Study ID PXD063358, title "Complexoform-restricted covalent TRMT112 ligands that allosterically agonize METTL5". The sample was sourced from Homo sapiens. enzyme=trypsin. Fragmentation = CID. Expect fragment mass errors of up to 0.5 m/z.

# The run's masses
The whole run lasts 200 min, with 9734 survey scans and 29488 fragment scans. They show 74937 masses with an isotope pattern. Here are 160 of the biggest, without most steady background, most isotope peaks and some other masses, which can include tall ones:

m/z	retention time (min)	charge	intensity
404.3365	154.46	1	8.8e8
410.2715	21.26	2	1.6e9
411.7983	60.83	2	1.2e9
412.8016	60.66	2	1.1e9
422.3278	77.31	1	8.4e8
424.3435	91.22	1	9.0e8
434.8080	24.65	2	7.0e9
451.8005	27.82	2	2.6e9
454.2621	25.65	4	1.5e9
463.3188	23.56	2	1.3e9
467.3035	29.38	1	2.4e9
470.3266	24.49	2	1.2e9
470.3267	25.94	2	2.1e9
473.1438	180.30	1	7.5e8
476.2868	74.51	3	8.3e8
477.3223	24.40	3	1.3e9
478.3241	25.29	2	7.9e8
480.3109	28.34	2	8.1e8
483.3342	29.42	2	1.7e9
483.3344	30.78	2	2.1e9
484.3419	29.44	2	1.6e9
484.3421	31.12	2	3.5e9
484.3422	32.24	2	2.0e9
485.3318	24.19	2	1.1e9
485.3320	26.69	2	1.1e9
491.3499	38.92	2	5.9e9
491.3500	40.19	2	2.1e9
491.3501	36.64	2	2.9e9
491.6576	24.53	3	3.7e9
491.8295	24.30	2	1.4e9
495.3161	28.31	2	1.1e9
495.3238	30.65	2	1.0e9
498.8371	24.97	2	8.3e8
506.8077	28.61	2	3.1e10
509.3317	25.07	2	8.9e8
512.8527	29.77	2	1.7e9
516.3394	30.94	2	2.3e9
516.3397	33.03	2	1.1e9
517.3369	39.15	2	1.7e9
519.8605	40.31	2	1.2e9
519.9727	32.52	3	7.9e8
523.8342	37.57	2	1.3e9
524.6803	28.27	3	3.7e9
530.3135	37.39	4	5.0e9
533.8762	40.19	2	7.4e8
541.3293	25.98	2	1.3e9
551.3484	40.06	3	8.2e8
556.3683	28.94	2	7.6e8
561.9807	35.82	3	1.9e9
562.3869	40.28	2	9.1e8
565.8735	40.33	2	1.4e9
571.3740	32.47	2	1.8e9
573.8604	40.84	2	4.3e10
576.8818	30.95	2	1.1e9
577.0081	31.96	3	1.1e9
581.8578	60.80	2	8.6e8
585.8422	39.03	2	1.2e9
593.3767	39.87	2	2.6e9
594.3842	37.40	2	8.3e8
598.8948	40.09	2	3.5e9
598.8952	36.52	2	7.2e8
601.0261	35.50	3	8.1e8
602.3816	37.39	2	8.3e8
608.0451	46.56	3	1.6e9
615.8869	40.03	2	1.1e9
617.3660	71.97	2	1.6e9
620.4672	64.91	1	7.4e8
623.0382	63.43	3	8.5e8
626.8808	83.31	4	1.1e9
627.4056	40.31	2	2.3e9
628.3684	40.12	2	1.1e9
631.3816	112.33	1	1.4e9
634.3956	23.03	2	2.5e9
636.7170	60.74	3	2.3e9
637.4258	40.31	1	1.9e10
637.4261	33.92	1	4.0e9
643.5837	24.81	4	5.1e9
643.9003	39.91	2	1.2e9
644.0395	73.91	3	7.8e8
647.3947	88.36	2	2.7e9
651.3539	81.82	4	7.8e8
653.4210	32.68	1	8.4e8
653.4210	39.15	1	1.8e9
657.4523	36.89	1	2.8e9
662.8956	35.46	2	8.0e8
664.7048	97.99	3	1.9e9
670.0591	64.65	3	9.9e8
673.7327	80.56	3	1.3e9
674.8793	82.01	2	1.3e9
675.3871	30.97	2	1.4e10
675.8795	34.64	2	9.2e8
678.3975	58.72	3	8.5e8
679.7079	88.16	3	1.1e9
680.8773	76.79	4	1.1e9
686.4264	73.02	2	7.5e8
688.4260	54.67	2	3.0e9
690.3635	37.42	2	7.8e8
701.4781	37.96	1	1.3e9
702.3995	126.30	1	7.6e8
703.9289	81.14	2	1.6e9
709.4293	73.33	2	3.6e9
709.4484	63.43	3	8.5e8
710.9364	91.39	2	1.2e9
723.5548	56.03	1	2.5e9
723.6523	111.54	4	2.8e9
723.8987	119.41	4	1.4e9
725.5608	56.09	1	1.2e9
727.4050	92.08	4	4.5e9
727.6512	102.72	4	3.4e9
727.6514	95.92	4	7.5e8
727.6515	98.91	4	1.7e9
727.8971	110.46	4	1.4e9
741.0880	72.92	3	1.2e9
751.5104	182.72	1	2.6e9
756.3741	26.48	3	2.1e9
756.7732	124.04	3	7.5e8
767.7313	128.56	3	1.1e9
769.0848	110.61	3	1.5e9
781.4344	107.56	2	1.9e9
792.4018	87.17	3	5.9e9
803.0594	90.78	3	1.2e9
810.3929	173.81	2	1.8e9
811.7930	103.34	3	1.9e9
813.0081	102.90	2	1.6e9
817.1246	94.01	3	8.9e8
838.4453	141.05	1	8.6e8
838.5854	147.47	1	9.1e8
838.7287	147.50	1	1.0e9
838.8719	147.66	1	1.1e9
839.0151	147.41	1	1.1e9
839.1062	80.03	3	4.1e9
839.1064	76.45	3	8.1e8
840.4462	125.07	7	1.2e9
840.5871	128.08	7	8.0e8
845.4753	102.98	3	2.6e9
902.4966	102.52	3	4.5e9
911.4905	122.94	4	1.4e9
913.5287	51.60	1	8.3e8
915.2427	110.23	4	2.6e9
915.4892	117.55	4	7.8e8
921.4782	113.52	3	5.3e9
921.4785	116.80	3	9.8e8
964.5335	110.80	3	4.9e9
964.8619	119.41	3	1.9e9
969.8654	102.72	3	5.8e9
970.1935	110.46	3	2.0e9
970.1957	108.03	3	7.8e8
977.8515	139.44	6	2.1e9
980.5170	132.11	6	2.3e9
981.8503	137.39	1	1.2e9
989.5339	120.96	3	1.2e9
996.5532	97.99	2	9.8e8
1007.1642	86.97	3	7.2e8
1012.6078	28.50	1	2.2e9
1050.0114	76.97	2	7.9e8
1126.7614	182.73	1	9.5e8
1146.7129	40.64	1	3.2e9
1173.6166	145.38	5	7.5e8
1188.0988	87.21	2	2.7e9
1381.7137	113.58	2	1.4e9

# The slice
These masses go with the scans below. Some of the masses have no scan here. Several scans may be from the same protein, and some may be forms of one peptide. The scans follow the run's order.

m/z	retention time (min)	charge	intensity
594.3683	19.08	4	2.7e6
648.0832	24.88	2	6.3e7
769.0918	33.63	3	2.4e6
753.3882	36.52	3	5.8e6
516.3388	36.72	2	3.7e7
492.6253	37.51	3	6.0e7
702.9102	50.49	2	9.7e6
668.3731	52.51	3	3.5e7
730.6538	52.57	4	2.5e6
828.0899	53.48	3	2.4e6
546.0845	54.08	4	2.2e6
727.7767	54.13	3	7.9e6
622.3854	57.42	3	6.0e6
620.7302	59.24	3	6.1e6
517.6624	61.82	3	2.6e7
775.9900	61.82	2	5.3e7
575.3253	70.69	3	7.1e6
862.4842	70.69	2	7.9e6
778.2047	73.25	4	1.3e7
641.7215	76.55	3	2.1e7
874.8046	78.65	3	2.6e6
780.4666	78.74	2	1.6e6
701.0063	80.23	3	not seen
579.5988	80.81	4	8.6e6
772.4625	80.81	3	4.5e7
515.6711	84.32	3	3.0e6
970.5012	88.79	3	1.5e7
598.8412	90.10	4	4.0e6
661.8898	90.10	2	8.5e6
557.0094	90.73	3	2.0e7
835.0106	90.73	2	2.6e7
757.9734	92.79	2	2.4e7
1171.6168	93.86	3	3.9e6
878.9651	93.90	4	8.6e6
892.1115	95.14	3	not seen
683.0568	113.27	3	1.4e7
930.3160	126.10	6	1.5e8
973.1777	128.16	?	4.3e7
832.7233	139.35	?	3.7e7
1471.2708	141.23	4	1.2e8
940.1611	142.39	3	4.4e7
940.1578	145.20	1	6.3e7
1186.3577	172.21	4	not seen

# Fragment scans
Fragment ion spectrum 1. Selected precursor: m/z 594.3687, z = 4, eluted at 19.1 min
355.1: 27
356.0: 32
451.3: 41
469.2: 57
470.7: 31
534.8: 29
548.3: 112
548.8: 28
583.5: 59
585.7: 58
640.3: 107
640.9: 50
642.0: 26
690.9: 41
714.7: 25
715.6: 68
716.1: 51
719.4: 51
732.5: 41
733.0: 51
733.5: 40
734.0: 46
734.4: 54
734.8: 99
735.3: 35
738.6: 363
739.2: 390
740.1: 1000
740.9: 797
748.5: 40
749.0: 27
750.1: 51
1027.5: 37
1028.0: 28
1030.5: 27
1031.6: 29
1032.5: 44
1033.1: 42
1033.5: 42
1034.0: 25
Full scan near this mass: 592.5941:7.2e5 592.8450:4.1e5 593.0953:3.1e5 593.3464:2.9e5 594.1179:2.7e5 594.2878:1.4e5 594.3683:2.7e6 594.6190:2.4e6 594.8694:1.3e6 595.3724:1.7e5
Fragment matches: y1 451.3, y6 2+ 640.3, y7 2+ 690.9, y8 2+ 719.4, b5 2+ 548.3
Best hit: [TMTpro]-K[TMTpro]AEGTPNQGK[TMTpro]K[TMTpro]
Estimated probability: 90%
Other contenders: nothing close
Protein: Ribosome-binding protein 1 (RRBP1, Q9P2E9)

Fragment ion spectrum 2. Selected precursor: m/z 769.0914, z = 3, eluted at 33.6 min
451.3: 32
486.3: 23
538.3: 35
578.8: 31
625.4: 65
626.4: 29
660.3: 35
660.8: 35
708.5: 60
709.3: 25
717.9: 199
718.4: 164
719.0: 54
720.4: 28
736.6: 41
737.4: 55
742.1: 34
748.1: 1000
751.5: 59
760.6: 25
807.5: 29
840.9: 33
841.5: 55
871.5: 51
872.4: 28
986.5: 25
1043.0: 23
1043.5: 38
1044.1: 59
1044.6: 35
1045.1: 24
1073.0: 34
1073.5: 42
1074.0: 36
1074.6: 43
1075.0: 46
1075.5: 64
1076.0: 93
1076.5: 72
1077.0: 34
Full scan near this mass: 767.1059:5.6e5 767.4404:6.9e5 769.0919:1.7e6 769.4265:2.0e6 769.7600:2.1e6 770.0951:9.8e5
Fragment matches: y1 451.3, y2 538.3, y3 625.4, y5 871.5, y6 986.5, b6 2+ 578.8, b8 2+ 717.9, b10 2+ 840.9, y3 M+1 626.4, y5 M+1 872.4
Best hit: [TMTpro]-K[TMTpro]AYGGAYDVM[Oxidation]SSK[TMTpro]
Estimated probability: 99%
Other contenders: nothing close
Protein: Propionyl-CoA carboxylase beta chain, mitochondrial (PCCB, P05166)

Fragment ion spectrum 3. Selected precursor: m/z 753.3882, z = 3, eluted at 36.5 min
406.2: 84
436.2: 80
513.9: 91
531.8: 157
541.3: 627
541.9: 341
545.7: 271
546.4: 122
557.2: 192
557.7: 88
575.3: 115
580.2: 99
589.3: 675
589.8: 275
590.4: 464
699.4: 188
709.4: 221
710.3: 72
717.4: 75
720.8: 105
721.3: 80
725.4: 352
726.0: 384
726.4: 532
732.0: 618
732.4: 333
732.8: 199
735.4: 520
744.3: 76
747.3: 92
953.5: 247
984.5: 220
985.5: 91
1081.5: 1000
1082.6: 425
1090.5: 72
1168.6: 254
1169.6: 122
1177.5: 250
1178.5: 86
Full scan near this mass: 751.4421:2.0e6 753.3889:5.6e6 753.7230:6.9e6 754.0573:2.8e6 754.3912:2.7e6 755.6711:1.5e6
Fragment matches: y7 699.4, y10 984.5, y11 1081.5, y11 2+ 541.3, y12 1168.6, b4 709.4, b6 953.5, b7 1090.5, b7 2+ 545.7, b8 1177.5, b8 2+ 589.3, b11-H2O 2+ 720.8, p-H2O 3+ 747.3, b4 M+1 710.3, y10 M+1 985.5, y11 M+1 1082.6, y12 M+1 1169.6, b8 M+1 1178.5
Best hit: [TMTpro]-AM[Oxidation]VSPFHSPPSTPSSPGVR
Estimated probability: 90%
Other contenders: nothing close
Protein: CapZ-interacting protein (RCSD1, Q6JBY9)

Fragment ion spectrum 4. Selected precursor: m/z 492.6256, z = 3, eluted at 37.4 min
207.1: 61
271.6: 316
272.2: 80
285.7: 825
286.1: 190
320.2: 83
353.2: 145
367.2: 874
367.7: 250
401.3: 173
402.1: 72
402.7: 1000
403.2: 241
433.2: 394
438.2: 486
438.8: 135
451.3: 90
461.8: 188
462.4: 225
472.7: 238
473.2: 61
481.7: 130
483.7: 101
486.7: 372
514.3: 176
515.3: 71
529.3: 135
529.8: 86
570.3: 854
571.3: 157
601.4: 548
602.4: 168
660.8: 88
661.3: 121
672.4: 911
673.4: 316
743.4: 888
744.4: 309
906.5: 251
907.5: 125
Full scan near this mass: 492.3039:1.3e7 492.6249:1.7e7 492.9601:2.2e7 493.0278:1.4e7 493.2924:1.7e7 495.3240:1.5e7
Fragment matches: y3 401.3, y4 514.3, y5 601.4, y6 672.4, y7 743.4, y8 906.5, b2 433.2, b3 570.3, b3 2+ 285.7, b4 2+ 367.2, b5 2+ 402.7, b6 2+ 438.2, b7 2+ 481.7, b7-H2O 2+ 472.7, b8-H2O 2+ 529.3, p-H2O 3+ 486.7, y4 M+1 515.3, b3 M+1 571.3, y5 M+1 602.4, y6 M+1 673.4, y7 M+1 744.4, y8 M+1 907.5
Best hit: [TMTpro]-AGHYAASIIIR
Estimated probability: 99%
Other contenders: nothing close
Protein: Adenosine kinase (ADK, P55263)

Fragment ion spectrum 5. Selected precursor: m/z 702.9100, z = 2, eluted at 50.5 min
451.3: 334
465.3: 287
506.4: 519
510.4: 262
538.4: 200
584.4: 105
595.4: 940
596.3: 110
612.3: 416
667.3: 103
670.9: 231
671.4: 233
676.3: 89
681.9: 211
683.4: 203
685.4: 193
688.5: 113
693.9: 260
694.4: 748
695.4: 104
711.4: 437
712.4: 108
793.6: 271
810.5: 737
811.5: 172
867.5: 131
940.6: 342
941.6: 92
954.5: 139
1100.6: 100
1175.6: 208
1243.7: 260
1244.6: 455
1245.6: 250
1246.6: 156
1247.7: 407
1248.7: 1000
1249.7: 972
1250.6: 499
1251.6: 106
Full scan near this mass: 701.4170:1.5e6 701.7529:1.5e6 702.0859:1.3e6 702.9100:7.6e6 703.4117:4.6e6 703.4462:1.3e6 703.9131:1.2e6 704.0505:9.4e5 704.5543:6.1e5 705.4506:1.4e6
Fragment matches: y1 451.3, y2 538.4, y3 595.4, y4 694.4, y5 793.6, y6 940.6, b1 465.3, b2 612.3, b3 711.4, b4 810.5, b5 867.5, b6 954.5, a2 584.4, a3 683.4, p-H2O 2+ 693.9, y3 M+1 596.3, y4 M+1 695.4, b3 M+1 712.4, b4 M+1 811.5, y6 M+1 941.6
Best hit: [TMTpro]-C[Carbamidomethyl]FVVGSK[TMTpro]
Estimated probability: 99%
Other contenders: nothing close
Protein: Periodic tryptophan protein 2 homolog (PWP2, Q15269)

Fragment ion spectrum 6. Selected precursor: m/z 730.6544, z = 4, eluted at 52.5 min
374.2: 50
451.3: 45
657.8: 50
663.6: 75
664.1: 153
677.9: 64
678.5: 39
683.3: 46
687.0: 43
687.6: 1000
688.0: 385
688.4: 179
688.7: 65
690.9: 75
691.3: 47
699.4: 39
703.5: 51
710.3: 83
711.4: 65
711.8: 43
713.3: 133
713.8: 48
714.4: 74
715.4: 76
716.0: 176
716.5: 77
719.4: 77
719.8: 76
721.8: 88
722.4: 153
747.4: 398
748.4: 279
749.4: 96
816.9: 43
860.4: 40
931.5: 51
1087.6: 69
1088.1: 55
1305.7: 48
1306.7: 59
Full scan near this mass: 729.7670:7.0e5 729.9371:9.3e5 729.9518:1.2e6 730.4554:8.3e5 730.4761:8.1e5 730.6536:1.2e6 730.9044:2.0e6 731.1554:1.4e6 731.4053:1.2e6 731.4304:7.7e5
Fragment matches: y7 747.4, y7 2+ 374.2, y8 860.4, y9 931.5, y17 3+ 710.3, b12 3+ 664.1, b13 3+ 687.6
Best hit: [TMTpro]-HGYEK[TMTpro]PTPIQTQAIPAIM[Oxidation]SGR
Estimated probability: 90%
Other contenders: nothing close
Protein: Probable ATP-dependent RNA helicase DDX46 (DDX46, Q7L014)

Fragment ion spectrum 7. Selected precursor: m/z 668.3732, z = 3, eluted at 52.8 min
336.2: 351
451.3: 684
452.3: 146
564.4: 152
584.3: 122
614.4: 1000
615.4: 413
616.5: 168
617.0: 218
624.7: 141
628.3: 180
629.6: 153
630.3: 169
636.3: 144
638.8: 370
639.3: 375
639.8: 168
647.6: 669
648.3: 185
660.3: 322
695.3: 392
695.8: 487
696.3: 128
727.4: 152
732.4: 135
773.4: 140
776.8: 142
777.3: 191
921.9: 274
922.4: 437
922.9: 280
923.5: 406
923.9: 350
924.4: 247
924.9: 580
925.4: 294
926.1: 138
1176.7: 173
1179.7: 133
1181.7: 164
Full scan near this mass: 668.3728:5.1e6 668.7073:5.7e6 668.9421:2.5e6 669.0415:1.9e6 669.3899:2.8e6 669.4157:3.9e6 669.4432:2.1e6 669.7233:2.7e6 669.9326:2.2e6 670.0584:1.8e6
Fragment matches: no assignments
Best hit: unidentified

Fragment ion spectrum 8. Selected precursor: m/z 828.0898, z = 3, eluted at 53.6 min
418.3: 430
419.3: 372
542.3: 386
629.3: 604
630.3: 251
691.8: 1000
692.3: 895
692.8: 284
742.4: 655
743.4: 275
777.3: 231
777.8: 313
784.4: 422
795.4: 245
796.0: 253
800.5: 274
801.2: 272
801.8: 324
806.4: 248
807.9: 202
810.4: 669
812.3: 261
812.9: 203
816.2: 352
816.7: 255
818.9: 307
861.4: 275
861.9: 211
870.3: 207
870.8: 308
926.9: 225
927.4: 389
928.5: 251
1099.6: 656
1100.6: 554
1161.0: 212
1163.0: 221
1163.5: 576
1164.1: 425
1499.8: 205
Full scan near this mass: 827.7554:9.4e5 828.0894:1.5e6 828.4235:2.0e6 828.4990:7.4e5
Fragment matches: y5 542.3, y6 629.3, y7 742.4, y11 1099.6, b9 2+ 691.8, b11 2+ 777.8, b13 2+ 870.8, b14 2+ 927.4, b13-H2O 2+ 861.4, y6 M+1 630.3, y7 M+1 743.4, y11 M+1 1100.6
Best hit: [TMTpro]-RGNLNFTC[Carbamidomethyl]DGNSVISPVGNR with an M+1 precursor
Estimated probability: 90%
Other contenders: nothing close
Protein: Periodic tryptophan protein 2 homolog (PWP2, Q15269)

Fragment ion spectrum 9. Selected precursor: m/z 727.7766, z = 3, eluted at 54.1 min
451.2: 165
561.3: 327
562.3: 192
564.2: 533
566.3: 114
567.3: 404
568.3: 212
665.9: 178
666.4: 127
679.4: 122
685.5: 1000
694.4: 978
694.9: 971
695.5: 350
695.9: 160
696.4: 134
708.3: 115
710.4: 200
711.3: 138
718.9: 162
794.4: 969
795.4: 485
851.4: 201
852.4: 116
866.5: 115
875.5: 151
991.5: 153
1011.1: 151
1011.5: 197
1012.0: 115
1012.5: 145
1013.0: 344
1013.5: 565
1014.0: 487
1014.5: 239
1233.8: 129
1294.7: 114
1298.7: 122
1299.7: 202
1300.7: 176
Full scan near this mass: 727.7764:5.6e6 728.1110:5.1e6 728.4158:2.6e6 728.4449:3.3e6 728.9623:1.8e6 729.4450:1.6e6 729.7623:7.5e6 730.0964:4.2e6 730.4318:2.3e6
Fragment matches: y1 451.2, y6 1233.8, y7 2+ 665.9, y8 2+ 694.4, y11 2+ 875.5, b3 679.4, b4 794.4, b5 851.4, b10 1298.7, b4 M+1 795.4, b5 M+1 852.4
Best hit: [TMTpro]-QFVDGPPGPVK[TMTpro]K[TMTpro]
Estimated probability: 99%
Other contenders: nothing close
Protein: Rac GTPase-activating protein 1 (RACGAP1, Q9H0H5)

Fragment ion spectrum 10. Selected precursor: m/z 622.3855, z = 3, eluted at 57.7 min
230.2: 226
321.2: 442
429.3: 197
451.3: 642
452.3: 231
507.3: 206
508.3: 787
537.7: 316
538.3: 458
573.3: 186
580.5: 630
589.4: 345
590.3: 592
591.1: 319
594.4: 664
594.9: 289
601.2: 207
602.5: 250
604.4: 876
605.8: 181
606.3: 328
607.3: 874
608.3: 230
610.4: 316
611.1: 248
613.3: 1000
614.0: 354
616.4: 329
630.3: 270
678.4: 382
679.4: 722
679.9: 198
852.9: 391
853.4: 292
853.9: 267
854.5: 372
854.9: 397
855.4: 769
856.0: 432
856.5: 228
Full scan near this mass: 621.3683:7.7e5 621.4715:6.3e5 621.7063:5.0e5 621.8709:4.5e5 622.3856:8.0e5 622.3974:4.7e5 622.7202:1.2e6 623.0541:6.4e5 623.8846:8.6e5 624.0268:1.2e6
Fragment matches: y1 451.3, y2 508.3, y3 607.3, y4 678.4, b7 2+ 538.3, b8 2+ 594.4, b9 2+ 630.3, b10 2+ 679.4, y3-H2O 589.4, p-H2O 3+ 616.4, y3 M+1 608.3
Best hit: [TMTpro]-RLSIEGNIAVGK[TMTpro]
Estimated probability: 99%
Other contenders: nothing close
Protein: Deoxyguanosine kinase, mitochondrial (DGUOK, Q16854)

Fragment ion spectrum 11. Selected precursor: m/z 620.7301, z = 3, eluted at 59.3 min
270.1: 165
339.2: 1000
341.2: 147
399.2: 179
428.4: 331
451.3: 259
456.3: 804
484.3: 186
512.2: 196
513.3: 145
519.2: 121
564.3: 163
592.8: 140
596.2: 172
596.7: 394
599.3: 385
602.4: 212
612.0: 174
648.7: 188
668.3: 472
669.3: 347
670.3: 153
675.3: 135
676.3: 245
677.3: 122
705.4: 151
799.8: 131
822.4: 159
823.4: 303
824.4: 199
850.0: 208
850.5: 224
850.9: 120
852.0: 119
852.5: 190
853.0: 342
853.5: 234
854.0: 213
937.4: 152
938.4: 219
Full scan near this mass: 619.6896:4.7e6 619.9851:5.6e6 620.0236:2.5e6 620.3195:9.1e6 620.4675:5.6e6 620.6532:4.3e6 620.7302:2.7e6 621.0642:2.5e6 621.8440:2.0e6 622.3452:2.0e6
Fragment matches: no assignments
Best hit: unidentified

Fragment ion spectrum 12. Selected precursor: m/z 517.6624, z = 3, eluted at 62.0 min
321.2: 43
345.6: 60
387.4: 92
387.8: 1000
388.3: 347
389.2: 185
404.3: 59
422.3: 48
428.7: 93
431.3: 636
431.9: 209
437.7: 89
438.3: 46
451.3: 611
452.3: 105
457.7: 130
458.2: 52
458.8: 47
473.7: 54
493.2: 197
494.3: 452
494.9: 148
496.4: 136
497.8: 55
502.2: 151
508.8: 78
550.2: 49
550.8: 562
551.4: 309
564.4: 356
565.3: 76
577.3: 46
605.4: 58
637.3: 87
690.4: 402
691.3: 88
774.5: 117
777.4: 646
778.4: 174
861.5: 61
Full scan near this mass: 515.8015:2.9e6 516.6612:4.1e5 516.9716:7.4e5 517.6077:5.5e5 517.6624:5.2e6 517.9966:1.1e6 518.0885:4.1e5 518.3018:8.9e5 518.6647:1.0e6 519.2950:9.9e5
Fragment matches: y1 451.3, y2 564.4, y4 774.5, y4 2+ 387.8, y5 861.5, y5 2+ 431.3, b3 577.3, b4 690.4, b4 2+ 345.6, b5 777.4, b6 2+ 437.7, b7 2+ 494.3, b8 2+ 550.8, y5-H2O 2+ 422.3, b2-H2O 458.2, b6-H2O 2+ 428.7, y1 M+1 452.3, y2 M+1 565.3, b4 M+1 691.3, b5 M+1 778.4
Best hit: [TMTpro]-GNTISPIIK[TMTpro]
Estimated probability: 99%
Other contenders: nothing close
Protein: Amidophosphoribosyltransferase (PPAT, Q06203)

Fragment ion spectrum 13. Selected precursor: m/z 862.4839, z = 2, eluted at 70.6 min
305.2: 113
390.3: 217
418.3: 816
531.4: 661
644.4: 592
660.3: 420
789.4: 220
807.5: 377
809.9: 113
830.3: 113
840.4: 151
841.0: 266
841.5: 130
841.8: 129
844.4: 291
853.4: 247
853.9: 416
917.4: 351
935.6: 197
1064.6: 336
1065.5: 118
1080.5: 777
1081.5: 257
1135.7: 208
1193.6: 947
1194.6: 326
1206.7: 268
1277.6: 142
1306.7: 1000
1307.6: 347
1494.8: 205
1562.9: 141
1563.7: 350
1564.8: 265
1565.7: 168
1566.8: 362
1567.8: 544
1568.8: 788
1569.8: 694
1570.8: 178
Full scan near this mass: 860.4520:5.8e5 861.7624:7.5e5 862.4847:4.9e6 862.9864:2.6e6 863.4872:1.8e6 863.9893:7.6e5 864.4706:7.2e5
Fragment matches: y7 660.3, y8 789.4, y9 917.4, y10 1080.5, y11 1193.6, y12 1306.7, b1 418.3, b2 531.4, b3 644.4, b4 807.5, b5 935.6, b6 1064.6, b7 1135.7, b8 1206.7, b9 1277.6, a1 390.3, p-H2O 2+ 853.9, b6 M+1 1065.5, y10 M+1 1081.5, y11 M+1 1194.6, y12 M+1 1307.6
Best hit: [TMTpro]-LILYQEAAATNGR
Estimated probability: 99%
Other contenders: nothing close
Protein: Nucleoporin NDC1 (NDC1, Q9BTX1)

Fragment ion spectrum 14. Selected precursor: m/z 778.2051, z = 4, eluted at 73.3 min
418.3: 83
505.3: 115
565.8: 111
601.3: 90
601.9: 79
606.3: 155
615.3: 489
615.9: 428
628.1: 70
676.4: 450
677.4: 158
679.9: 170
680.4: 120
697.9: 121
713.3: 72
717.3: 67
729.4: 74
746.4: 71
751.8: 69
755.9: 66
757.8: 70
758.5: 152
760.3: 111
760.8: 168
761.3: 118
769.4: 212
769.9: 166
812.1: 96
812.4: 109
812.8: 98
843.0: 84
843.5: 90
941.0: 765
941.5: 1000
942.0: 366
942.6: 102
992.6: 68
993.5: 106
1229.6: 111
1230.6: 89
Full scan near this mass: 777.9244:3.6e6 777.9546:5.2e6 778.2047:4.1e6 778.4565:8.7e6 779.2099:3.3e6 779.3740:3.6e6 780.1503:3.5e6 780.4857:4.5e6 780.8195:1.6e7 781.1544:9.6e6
Fragment matches: y3 676.4, y6 2+ 679.9, y7 2+ 729.4, y9 2+ 843.0, y11 2+ 941.5, b4 758.5, b8 2+ 565.8, b9 1229.6, b11 2+ 713.3, b12 2+ 769.9, b17 3+ 812.4, b16-H2O 2+ 992.6, b9 2+ or a3 615.3, y3 M+1 677.4, b9 M+1 1230.6
Best hit: LK[TMTpro]PDEGGEVPVLNVSYK[TMTpro]PQK[TMTpro]
Estimated probability: 90%
Other contenders: nothing close
Protein: ATP-binding cassette sub-family E member 1 (ABCE1, P61221)

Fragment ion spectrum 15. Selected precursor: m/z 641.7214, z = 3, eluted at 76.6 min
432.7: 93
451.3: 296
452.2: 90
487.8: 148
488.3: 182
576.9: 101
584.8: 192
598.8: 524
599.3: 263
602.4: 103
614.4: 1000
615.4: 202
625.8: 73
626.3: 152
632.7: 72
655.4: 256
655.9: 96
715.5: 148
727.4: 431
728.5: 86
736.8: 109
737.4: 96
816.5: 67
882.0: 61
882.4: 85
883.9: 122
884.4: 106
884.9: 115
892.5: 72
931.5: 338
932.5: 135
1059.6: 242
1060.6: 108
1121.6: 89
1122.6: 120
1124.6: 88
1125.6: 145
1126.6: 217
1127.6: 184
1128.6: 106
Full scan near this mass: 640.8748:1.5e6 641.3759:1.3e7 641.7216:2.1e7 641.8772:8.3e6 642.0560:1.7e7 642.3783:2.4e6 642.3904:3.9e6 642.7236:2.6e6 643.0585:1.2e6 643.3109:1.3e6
Fragment matches: y1 451.3, y2 614.4, y3 727.4, y4 2+ 432.7, b3 602.4, b4 715.5, b5 816.5, b6 931.5, b7 1059.6, b8 2+ 598.8, b9 2+ 655.4, b10 2+ 736.8, y1 M+1 452.2, y2 M+1 615.4, y3 M+1 728.5, b6 M+1 932.5, b7 M+1 1060.6
Best hit: [TMTpro]-ALLLTDQHLYK[TMTpro]
Estimated probability: 99%
Other contenders: nothing close
Protein: Unconventional myosin-Ig (MYO1G, B0I1T2)

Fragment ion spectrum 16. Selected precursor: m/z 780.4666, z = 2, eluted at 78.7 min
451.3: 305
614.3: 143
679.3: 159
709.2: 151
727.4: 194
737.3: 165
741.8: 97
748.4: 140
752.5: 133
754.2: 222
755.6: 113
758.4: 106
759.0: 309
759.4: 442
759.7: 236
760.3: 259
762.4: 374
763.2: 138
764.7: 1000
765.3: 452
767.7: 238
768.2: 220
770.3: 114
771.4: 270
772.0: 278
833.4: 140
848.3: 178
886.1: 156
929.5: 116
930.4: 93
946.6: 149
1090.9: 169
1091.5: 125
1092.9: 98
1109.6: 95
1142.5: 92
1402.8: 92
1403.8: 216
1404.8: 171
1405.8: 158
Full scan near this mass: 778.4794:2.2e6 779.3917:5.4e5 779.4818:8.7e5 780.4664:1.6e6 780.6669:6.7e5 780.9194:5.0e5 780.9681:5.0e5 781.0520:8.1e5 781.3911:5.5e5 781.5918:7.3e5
Fragment matches: y1 451.3, y3 727.4, y5 929.5, y7 1142.5, b5 833.4, b6 946.6, b7 1109.6, b7-H2O 1091.5, y2 or b3-NH3 614.3, p-H2O 2+ 771.4
Best hit: [TMTpro]-LNVSDLYK[TMTpro]
Estimated probability: 99%
Other contenders: nothing close
Protein: Meiosis regulator and mRNA stability factor 1 (MARF1, Q9Y4F3)

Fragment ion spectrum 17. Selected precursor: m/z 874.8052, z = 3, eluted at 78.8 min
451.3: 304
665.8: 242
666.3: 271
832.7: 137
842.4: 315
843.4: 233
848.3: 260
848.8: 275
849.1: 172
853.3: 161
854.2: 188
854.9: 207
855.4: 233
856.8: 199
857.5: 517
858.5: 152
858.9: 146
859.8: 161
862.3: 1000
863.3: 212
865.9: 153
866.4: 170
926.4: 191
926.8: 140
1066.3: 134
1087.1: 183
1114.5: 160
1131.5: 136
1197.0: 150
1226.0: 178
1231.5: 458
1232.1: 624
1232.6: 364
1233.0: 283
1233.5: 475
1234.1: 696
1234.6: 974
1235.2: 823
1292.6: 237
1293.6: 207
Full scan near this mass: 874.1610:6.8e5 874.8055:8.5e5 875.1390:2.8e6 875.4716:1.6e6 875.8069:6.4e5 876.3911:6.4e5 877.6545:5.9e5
Fragment matches: y1 451.3, y4 1114.5, y6 2+ 665.8, y14 2+ 1131.5, b5 842.4, b9 1292.6, b9 M+1 1293.6
Best hit: [TMTpro]-GYGFITFSDSEC[Carbamidomethyl]AK[TMTpro]K[TMTpro]
Estimated probability: 90%
Other contenders: nothing close
Protein: RNA-binding protein 39 (RBM39, Q14498)

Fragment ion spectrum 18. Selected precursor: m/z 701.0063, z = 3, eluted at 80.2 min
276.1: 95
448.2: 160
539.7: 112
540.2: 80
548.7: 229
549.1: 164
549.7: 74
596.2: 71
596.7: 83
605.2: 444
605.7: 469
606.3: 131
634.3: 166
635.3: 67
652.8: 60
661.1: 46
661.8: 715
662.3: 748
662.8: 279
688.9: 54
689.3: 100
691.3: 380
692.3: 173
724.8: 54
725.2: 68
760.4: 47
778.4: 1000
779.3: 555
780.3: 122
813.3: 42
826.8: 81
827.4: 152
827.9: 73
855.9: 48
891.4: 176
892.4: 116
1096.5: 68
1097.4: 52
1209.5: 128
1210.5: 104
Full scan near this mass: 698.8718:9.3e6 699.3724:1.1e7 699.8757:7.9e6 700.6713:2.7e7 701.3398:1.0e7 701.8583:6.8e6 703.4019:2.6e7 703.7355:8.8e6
Fragment matches: y6 2+ 448.2, y9 2+ 605.2, y13 2+ 813.3, b10 2+ 662.3, b10-H2O 2+ 652.8, b12-H2O 2+ 724.8
Best hit: [TMTpro]-GDEASEEGQN[Deamidated]GSSPK[TMTpro]
Estimated probability: 90%
Other contenders: nothing close
Protein: Alpha-adducin (ADD1, P35611)

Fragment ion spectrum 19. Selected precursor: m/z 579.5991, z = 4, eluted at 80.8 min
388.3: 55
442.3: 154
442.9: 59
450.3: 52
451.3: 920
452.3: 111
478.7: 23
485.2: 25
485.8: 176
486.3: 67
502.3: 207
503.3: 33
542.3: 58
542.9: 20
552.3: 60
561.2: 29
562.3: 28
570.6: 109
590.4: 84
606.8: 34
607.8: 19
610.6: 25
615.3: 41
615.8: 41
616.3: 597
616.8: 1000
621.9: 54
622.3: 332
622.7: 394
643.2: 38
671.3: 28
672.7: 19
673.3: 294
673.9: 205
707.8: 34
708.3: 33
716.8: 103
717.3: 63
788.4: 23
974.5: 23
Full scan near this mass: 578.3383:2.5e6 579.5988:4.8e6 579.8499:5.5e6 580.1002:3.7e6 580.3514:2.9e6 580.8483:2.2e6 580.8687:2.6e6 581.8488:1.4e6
Fragment matches: y1 451.3, y3 2+ 485.8, y6 2+ 671.3, b3 590.4, b5 788.4, b6 974.5, b7 2+ 552.3, b8 2+ 616.8, b9 2+ 673.3, b10 2+ 716.8, b2-NH3 502.3, y2 2+ or y6-H2O 3+ 442.3, y1 M+1 452.3, b2-NH3 M+1 503.3
Best hit: [TMTpro]-TLAPTWEELSK[TMTpro]K[TMTpro]
Estimated probability: 99%
Other contenders: nothing close
Protein: Thioredoxin domain-containing protein 5 (TXNDC5, Q8NBS9)

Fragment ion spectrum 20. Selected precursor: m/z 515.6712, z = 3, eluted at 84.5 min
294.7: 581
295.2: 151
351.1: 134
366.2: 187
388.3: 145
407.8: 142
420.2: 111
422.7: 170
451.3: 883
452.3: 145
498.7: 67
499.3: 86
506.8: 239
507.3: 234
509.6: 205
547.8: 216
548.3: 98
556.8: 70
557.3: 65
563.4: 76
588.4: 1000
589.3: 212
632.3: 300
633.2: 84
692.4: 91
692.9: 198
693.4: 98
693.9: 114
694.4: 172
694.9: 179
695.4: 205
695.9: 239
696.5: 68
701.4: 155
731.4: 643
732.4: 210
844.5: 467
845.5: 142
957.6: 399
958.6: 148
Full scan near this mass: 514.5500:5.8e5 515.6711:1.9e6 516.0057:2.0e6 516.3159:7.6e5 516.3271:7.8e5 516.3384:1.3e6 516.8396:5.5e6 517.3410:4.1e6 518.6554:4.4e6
Fragment matches: y1 451.3, y2 588.4, y2 2+ 294.7, y3 701.4, y3 2+ 351.1, y4 2+ 407.8, y7 2+ 563.4, b1 420.2, b3 632.3, b4 731.4, b4 2+ 366.2, b5 844.5, b5 2+ 422.7, b6 957.6, b7 2+ 547.8, p-H2O 3+ 509.6, y1 M+1 452.3, y2 M+1 589.3, b3 M+1 633.2, b4 M+1 732.4, b5 M+1 845.5, b6 M+1 958.6
Best hit: [TMTpro]-DVLVLLHK[TMTpro]
Estimated probability: 99%
Other contenders: nothing close
Protein: Nucleolar pre-ribosomal-associated protein 1 (URB1, O60287)

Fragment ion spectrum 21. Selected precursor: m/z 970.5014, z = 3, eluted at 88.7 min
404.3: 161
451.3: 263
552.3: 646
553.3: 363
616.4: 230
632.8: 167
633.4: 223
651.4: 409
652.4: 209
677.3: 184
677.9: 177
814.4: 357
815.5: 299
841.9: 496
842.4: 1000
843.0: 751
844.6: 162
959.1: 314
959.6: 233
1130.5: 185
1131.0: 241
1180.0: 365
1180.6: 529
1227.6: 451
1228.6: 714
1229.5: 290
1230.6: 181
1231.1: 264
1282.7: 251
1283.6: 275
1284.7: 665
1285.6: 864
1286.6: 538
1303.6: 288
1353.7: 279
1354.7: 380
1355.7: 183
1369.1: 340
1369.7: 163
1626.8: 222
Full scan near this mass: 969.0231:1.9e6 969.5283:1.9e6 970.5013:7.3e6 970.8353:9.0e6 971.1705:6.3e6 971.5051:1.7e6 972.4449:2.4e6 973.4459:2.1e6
Fragment matches: y3 451.3, y4 552.3, y5 651.4, y6 814.4, y10 1130.5, y11 1227.6, y12 1284.7, b1 404.3, b3 616.4, b5 844.6, b9 1282.7, b10 1353.7, b14 2+ 842.4, b21 2+ 1180.0, y5-H2O 633.4, y5 M+1 652.4
Best hit: [TMTpro]-VVINNSTSYAGSQGPSASAYVTYIR
Estimated probability: 99%
Other contenders: nothing close
Protein: CCR4-NOT transcription complex subunit 4 (CNOT4, O95628)

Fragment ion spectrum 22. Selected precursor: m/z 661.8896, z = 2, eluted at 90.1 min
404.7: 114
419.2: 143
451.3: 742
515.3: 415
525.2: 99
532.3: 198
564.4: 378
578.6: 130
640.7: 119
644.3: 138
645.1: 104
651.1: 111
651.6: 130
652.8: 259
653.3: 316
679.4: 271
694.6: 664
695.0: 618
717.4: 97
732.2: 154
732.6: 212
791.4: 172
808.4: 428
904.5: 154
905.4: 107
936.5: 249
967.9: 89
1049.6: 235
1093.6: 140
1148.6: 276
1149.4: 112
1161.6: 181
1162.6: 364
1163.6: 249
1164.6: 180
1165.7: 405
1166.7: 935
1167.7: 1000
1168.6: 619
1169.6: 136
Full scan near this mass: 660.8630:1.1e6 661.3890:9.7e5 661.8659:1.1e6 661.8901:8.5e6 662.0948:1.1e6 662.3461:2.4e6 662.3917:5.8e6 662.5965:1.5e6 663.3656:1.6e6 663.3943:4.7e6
Fragment matches: y4 515.3, y5 644.3, y6 791.4, y7 904.5, b1 419.2, b2 532.3, b3 679.4, b4 808.4, b5 936.5, b6 1049.6, b7 1148.6, p-H2O 2+ 653.3, y7 M+1 905.4, b7 M+1 1149.4
Best hit: [TMTpro]-NLFEQLVR
Estimated probability: 99%
Other contenders: nothing close
Protein: Rac GTPase-activating protein 1 (RACGAP1, Q9H0H5)

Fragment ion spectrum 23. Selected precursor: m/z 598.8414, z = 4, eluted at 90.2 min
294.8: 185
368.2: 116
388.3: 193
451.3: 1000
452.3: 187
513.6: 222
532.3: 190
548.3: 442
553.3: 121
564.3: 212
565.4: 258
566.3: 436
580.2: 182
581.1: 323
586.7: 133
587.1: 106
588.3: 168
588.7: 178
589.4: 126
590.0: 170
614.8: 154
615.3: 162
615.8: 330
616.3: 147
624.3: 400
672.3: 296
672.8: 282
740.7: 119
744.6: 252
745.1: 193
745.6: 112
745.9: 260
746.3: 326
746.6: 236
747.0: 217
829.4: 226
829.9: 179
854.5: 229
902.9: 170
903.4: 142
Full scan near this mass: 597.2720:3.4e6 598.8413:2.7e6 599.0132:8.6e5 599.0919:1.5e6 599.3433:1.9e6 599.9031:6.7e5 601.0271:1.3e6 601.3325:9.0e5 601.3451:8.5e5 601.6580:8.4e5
Fragment matches: y1 451.3, y2 588.3, y2 2+ 294.8, y3 2+ 368.2, b2 553.3, b4 854.5, b8 2+ 829.4, b9 2+ 902.9, y1 M+1 452.3
Best hit: [TMTpro]-TFWDLK[TMTpro]EEFHK[TMTpro]
Estimated probability: 99%
Other contenders: nothing close
Protein: TRAF family member-associated NF-kappa-B activator (TANK, Q92844)

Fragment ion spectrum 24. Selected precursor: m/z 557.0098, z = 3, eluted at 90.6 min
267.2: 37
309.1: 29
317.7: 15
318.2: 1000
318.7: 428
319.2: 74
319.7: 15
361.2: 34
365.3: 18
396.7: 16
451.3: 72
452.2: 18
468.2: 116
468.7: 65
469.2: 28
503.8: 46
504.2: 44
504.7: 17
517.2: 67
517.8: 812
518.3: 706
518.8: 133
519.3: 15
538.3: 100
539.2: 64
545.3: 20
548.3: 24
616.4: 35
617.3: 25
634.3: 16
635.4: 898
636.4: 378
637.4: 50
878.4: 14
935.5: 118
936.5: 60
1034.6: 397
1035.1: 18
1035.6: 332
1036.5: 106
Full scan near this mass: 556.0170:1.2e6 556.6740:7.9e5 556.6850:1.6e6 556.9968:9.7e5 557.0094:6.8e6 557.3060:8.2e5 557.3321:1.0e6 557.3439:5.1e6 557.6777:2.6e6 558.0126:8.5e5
Fragment matches: y1 451.3, y2 538.3, y3 635.4, y3 2+ 318.2, b3 616.4, b5 878.4, b6 935.5, b6 2+ 468.2, b7 1034.6, b7 2+ 517.8, y1 M+1 452.2, y3 M+1 636.4, b6 M+1 936.5
Best hit: [TMTpro]-VIVFDGVPSK[TMTpro]
Estimated probability: 99%
Other contenders: nothing close
Protein: ATP-binding cassette sub-family E member 1 (ABCE1, P61221)

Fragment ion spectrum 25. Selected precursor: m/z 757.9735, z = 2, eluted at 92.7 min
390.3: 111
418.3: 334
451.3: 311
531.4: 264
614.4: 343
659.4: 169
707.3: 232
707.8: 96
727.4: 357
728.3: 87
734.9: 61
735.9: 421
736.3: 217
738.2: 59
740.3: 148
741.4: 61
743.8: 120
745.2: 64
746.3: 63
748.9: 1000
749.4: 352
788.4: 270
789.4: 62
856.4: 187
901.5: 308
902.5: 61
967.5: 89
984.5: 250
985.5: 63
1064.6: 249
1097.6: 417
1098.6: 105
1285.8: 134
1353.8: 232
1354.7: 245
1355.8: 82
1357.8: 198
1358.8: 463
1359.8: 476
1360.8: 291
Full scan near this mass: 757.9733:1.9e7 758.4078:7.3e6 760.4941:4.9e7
Fragment matches: y1 451.3, y2 614.4, y3 727.4, y4 856.4, y5 984.5, y6 1097.6, b1 418.3, b2 531.4, b3 659.4, b4 788.4, b5 901.5, b6 1064.6, y5-NH3 967.5, a1 390.3, p-H2O 2+ 748.9, y3 M+1 728.3, b4 M+1 789.4, b5 M+1 902.5, y5 M+1 985.5, y6 M+1 1098.6
Best hit: [TMTpro]-LLQELYK[TMTpro]
Estimated probability: 95%
Other contenders: nothing close
Protein: CCR4-NOT transcription complex subunit 4 (CNOT4, O95628) (or a close relative)

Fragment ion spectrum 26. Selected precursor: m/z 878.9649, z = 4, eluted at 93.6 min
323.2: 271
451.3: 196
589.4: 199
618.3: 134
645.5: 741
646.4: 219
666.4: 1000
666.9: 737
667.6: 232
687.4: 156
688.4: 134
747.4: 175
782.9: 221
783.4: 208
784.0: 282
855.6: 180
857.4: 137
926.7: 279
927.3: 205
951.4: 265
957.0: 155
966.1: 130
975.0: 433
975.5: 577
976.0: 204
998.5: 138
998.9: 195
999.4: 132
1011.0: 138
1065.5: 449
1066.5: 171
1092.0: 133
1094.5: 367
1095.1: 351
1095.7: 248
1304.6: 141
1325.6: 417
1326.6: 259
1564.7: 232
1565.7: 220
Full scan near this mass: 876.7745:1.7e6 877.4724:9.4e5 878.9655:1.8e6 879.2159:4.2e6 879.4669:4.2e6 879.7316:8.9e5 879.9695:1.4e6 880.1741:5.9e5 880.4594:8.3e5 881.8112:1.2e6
Fragment matches: y1 451.3, y3 645.5, y3 2+ 323.2, y5 855.6, y8 2+ 589.4, y10 2+ 666.4, y15 2+ 926.7, y16 2+ 975.5, y17 2+ 1011.0, y19 2+ 1094.5, b6 951.4, b8 1065.5, b10 1325.6, b12 2+ 747.4, b13 1564.7, b13 2+ 782.9, b19 2+ 1092.0, y16-H2O 2+ 966.1, b8 M+1 1066.5, b10 M+1 1326.6, b13 M+1 1565.7
Best hit: [TMTpro]-GPQSNYGGPYPAAPTFGSQPGPPQPLPPK[TMTpro]
Estimated probability: 90%
Other contenders: nothing close
Protein: Protein transport protein Sec24C (SEC24C, P53992)

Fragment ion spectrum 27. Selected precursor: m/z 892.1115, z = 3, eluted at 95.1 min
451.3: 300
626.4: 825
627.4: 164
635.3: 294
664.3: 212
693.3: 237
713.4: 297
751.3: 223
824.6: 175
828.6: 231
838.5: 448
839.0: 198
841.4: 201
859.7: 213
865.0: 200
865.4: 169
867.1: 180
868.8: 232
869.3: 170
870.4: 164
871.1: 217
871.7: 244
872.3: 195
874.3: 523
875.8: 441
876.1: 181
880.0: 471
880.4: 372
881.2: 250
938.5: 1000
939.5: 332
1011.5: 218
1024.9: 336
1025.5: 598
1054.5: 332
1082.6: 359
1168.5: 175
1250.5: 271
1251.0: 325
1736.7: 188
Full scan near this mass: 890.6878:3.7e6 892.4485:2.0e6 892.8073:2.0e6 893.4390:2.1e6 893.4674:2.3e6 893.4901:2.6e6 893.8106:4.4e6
Fragment matches: y5 626.4, y6 713.4, y7 841.4, y8 938.5, y9 1025.5, y10 1082.6, b4 693.3, b7 1054.5, b8 1168.5, b9 2+ 635.3, b13 1736.7, b13 2+ 868.8, b16 2+ 1024.9, b20 2+ 1251.0, y5 M+1 627.4, y8 M+1 939.5
Best hit: [TMTpro]-M[Oxidation]AGIFDVNTC[Carbamidomethyl]YGSPQSPQLIR
Estimated probability: 90%
Other contenders: nothing close
Protein: Nucleoporin NDC1 (NDC1, Q9BTX1)

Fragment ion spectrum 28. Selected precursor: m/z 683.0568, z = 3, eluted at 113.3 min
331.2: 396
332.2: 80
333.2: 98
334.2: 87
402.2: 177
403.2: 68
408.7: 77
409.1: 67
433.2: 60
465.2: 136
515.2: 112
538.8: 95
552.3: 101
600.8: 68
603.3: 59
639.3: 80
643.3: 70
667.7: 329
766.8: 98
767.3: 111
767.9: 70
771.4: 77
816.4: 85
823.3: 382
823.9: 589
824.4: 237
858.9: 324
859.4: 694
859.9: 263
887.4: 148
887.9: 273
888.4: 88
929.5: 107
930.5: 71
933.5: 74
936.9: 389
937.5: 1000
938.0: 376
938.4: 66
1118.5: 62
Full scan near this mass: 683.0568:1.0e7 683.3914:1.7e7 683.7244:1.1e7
Fragment matches: y3 331.2, y4 402.2, y5 515.2, y6 643.3, y7 771.4, y10 1118.5, b6 816.4, b6 2+ 408.7, b7 929.5, b7 2+ 465.2, b8 2+ 538.8, b9 2+ 603.3, b12 2+ 767.3, b13 2+ 823.9, b14 2+ 859.4, b15 2+ 887.9, b16 2+ 937.5, y4 M+1 403.2, b7 M+1 930.5
Best hit: [TMTpro]-LAGAQAIFEAQQLAGVR
Estimated probability: 90%
Other contenders: nothing close
Protein: Carabin (TBC1D10C, Q8IV04)

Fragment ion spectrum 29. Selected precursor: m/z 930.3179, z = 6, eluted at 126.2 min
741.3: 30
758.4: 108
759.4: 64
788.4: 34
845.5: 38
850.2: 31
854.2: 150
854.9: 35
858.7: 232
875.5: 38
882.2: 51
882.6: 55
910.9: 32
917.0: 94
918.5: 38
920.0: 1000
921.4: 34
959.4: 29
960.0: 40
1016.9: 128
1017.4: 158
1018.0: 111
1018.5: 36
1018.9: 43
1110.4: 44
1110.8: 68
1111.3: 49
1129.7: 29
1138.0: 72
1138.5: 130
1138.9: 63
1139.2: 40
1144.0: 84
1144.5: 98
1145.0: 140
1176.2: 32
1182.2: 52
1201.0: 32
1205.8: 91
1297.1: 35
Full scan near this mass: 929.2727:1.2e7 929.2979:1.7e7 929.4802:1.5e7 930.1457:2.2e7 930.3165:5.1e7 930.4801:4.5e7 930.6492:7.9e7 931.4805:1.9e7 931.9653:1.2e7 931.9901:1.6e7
Fragment matches: no assignments
Best hit: none found

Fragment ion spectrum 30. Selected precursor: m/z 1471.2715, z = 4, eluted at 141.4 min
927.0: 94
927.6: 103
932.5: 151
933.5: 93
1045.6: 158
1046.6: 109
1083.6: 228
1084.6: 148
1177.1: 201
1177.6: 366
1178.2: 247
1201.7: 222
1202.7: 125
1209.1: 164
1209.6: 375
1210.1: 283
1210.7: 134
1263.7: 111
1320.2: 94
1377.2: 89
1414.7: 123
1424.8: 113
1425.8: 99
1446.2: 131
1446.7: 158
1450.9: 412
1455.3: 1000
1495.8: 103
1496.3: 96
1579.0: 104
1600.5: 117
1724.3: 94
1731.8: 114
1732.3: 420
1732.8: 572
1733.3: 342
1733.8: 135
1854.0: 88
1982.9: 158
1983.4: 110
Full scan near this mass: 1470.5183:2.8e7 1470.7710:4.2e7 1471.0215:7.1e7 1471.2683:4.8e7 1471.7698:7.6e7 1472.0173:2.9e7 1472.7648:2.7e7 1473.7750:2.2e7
Fragment matches: no assignments
Best hit: no reliable match

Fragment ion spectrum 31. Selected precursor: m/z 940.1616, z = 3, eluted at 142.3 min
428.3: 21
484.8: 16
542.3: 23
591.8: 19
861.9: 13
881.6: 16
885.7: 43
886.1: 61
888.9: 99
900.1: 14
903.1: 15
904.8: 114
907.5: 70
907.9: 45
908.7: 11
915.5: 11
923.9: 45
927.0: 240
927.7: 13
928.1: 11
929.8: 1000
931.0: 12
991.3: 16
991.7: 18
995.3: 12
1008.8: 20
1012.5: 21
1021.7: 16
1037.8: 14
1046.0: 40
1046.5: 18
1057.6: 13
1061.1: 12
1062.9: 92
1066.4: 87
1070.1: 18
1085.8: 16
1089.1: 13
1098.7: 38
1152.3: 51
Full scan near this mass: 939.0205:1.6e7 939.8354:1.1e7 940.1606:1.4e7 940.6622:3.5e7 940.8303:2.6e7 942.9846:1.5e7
Fragment matches: no assignments
Best hit: no confident match

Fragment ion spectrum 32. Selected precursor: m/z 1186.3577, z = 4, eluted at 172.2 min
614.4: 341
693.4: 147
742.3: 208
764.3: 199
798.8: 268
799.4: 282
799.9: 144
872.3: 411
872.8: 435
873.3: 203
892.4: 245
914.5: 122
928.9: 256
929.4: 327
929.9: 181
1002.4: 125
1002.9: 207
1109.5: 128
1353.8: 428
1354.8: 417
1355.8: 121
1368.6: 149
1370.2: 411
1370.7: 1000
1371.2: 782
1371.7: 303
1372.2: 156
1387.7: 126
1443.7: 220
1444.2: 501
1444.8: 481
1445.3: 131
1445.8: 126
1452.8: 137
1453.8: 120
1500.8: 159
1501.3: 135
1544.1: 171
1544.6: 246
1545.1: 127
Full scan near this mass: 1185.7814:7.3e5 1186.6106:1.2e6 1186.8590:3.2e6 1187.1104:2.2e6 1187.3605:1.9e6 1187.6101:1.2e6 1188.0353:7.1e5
Fragment matches: y2 614.4, y6 914.5, y10 1353.8, y11 1452.8, y23 2+ 1370.7, y24 2+ 1444.2, y25 2+ 1500.8, b3 693.4, b4 764.3, b5 892.4, b7 1109.5, b9 1368.6, y10 M+1 1354.8, y11 M+1 1453.8
Best hit: [TMTpro]-EC[Carbamidomethyl]VAQGC[Carbamidomethyl]C[Carbamidomethyl]VDLFLFPNQYVDVATLSVVPQLTGGSVYK[TMTpro]
Estimated probability: 90%
Other contenders: nothing close
Protein: Protein transport protein Sec24C (SEC24C, P53992)

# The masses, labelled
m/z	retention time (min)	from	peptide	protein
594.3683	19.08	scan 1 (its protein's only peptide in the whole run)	[TMTpro]-K[TMTpro]AEGTPNQGK[TMTpro]K[TMTpro]	RRBP1 (rests on one peptide)
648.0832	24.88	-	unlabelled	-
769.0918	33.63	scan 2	[TMTpro]-K[TMTpro]AYGGAYDVM[Oxidation]SSK[TMTpro]	PCCB
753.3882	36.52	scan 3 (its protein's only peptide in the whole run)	[TMTpro]-AM[Oxidation]VSPFHSPPSTPSSPGVR	RCSD1 (rests on one peptide)
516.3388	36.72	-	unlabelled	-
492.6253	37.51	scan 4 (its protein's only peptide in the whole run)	[TMTpro]-AGHYAASIIIR	ADK (rests on one peptide)
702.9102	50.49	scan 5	[TMTpro]-C[Carbamidomethyl]FVVGSK[TMTpro]	PWP2
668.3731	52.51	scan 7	unlabelled	-
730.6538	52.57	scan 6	[TMTpro]-HGYEK[TMTpro]PTPIQTQAIPAIM[Oxidation]SGR	DDX46
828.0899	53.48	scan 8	[TMTpro]-RGNLNFTC[Carbamidomethyl]DGNSVISPVGNR with an M+1 precursor	PWP2
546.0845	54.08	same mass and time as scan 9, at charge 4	[TMTpro]-QFVDGPPGPVK[TMTpro]K[TMTpro]	RACGAP1
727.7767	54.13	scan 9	[TMTpro]-QFVDGPPGPVK[TMTpro]K[TMTpro]	RACGAP1
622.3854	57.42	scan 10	[TMTpro]-RLSIEGNIAVGK[TMTpro]	DGUOK
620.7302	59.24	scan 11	unlabelled	-
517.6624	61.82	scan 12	[TMTpro]-GNTISPIIK[TMTpro]	PPAT
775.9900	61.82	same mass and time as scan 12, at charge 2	[TMTpro]-GNTISPIIK[TMTpro]	PPAT
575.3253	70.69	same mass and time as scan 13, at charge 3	[TMTpro]-LILYQEAAATNGR	NDC1
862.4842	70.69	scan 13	[TMTpro]-LILYQEAAATNGR	NDC1
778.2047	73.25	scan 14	LK[TMTpro]PDEGGEVPVLNVSYK[TMTpro]PQK[TMTpro]	ABCE1
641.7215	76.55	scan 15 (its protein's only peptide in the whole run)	[TMTpro]-ALLLTDQHLYK[TMTpro]	MYO1G (rests on one peptide)
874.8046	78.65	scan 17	[TMTpro]-GYGFITFSDSEC[Carbamidomethyl]AK[TMTpro]K[TMTpro]	RBM39
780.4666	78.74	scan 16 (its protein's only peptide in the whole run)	[TMTpro]-LNVSDLYK[TMTpro]	MARF1 (rests on one peptide)
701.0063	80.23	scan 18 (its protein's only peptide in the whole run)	[TMTpro]-GDEASEEGQN[Deamidated]GSSPK[TMTpro]	ADD1 (rests on one peptide)
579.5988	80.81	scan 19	[TMTpro]-TLAPTWEELSK[TMTpro]K[TMTpro]	TXNDC5
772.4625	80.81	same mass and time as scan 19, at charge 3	[TMTpro]-TLAPTWEELSK[TMTpro]K[TMTpro]	TXNDC5
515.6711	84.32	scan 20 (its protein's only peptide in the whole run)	[TMTpro]-DVLVLLHK[TMTpro]	URB1 (rests on one peptide)
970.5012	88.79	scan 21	[TMTpro]-VVINNSTSYAGSQGPSASAYVTYIR	CNOT4
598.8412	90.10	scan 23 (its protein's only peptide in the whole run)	[TMTpro]-TFWDLK[TMTpro]EEFHK[TMTpro]	TANK (rests on one peptide)
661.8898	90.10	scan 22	[TMTpro]-NLFEQLVR	RACGAP1
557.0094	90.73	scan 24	[TMTpro]-VIVFDGVPSK[TMTpro]	ABCE1
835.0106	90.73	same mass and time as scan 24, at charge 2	[TMTpro]-VIVFDGVPSK[TMTpro]	ABCE1
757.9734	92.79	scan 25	[TMTpro]-LLQELYK[TMTpro]	CNOT4 (or a close relative)
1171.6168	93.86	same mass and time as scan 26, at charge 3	[TMTpro]-GPQSNYGGPYPAAPTFGSQPGPPQPLPPK[TMTpro]	SEC24C
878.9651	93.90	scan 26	[TMTpro]-GPQSNYGGPYPAAPTFGSQPGPPQPLPPK[TMTpro]	SEC24C
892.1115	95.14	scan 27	[TMTpro]-M[Oxidation]AGIFDVNTC[Carbamidomethyl]YGSPQSPQLIR	NDC1
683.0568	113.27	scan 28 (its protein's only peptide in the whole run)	[TMTpro]-LAGAQAIFEAQQLAGVR	TBC1D10C (rests on one peptide)
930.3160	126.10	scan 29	unlabelled	-
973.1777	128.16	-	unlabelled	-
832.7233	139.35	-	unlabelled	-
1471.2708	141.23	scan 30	unlabelled	-
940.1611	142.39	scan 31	unlabelled	-
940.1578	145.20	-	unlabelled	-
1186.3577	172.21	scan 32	[TMTpro]-EC[Carbamidomethyl]VAQGC[Carbamidomethyl]C[Carbamidomethyl]VDLFLFPNQYVDVATLSVVPQLTGGSVYK[TMTpro]	SEC24C

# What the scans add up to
- Scans 5 and 8: 2 peptides of Periodic tryptophan protein 2 homolog (PWP2, Q15269). These scans cover residues 17-36 and 158-164 of its 919 residues.
- Scans 9 and 22: 2 peptides of Rac GTPase-activating protein 1 (RACGAP1, Q9H0H5). These scans cover residues 10-17 and 189-200 of its 632 residues.
- Scans 13 and 27: 2 peptides of Nucleoporin NDC1 (NDC1, Q9BTX1). These scans cover residues 380-392 and 459-479 of its 674 residues.
- Scans 14 and 24: 2 peptides of ATP-binding cassette sub-family E member 1 (ABCE1, P61221). These scans cover residues 396-415 and 532-541 of its 599 residues.
- Scans 21 and 25: 2 peptides of CCR4-NOT transcription complex subunit 4 (CNOT4, O95628). These scans cover residues 141-165 and 240-246 of its 575 residues. 1 of the peptides could also come from a close relative.
- Scans 26 and 32: 2 peptides of Protein transport protein Sec24C (SEC24C, P53992). These scans cover residues 291-319 and 686-722 of its 1094 residues.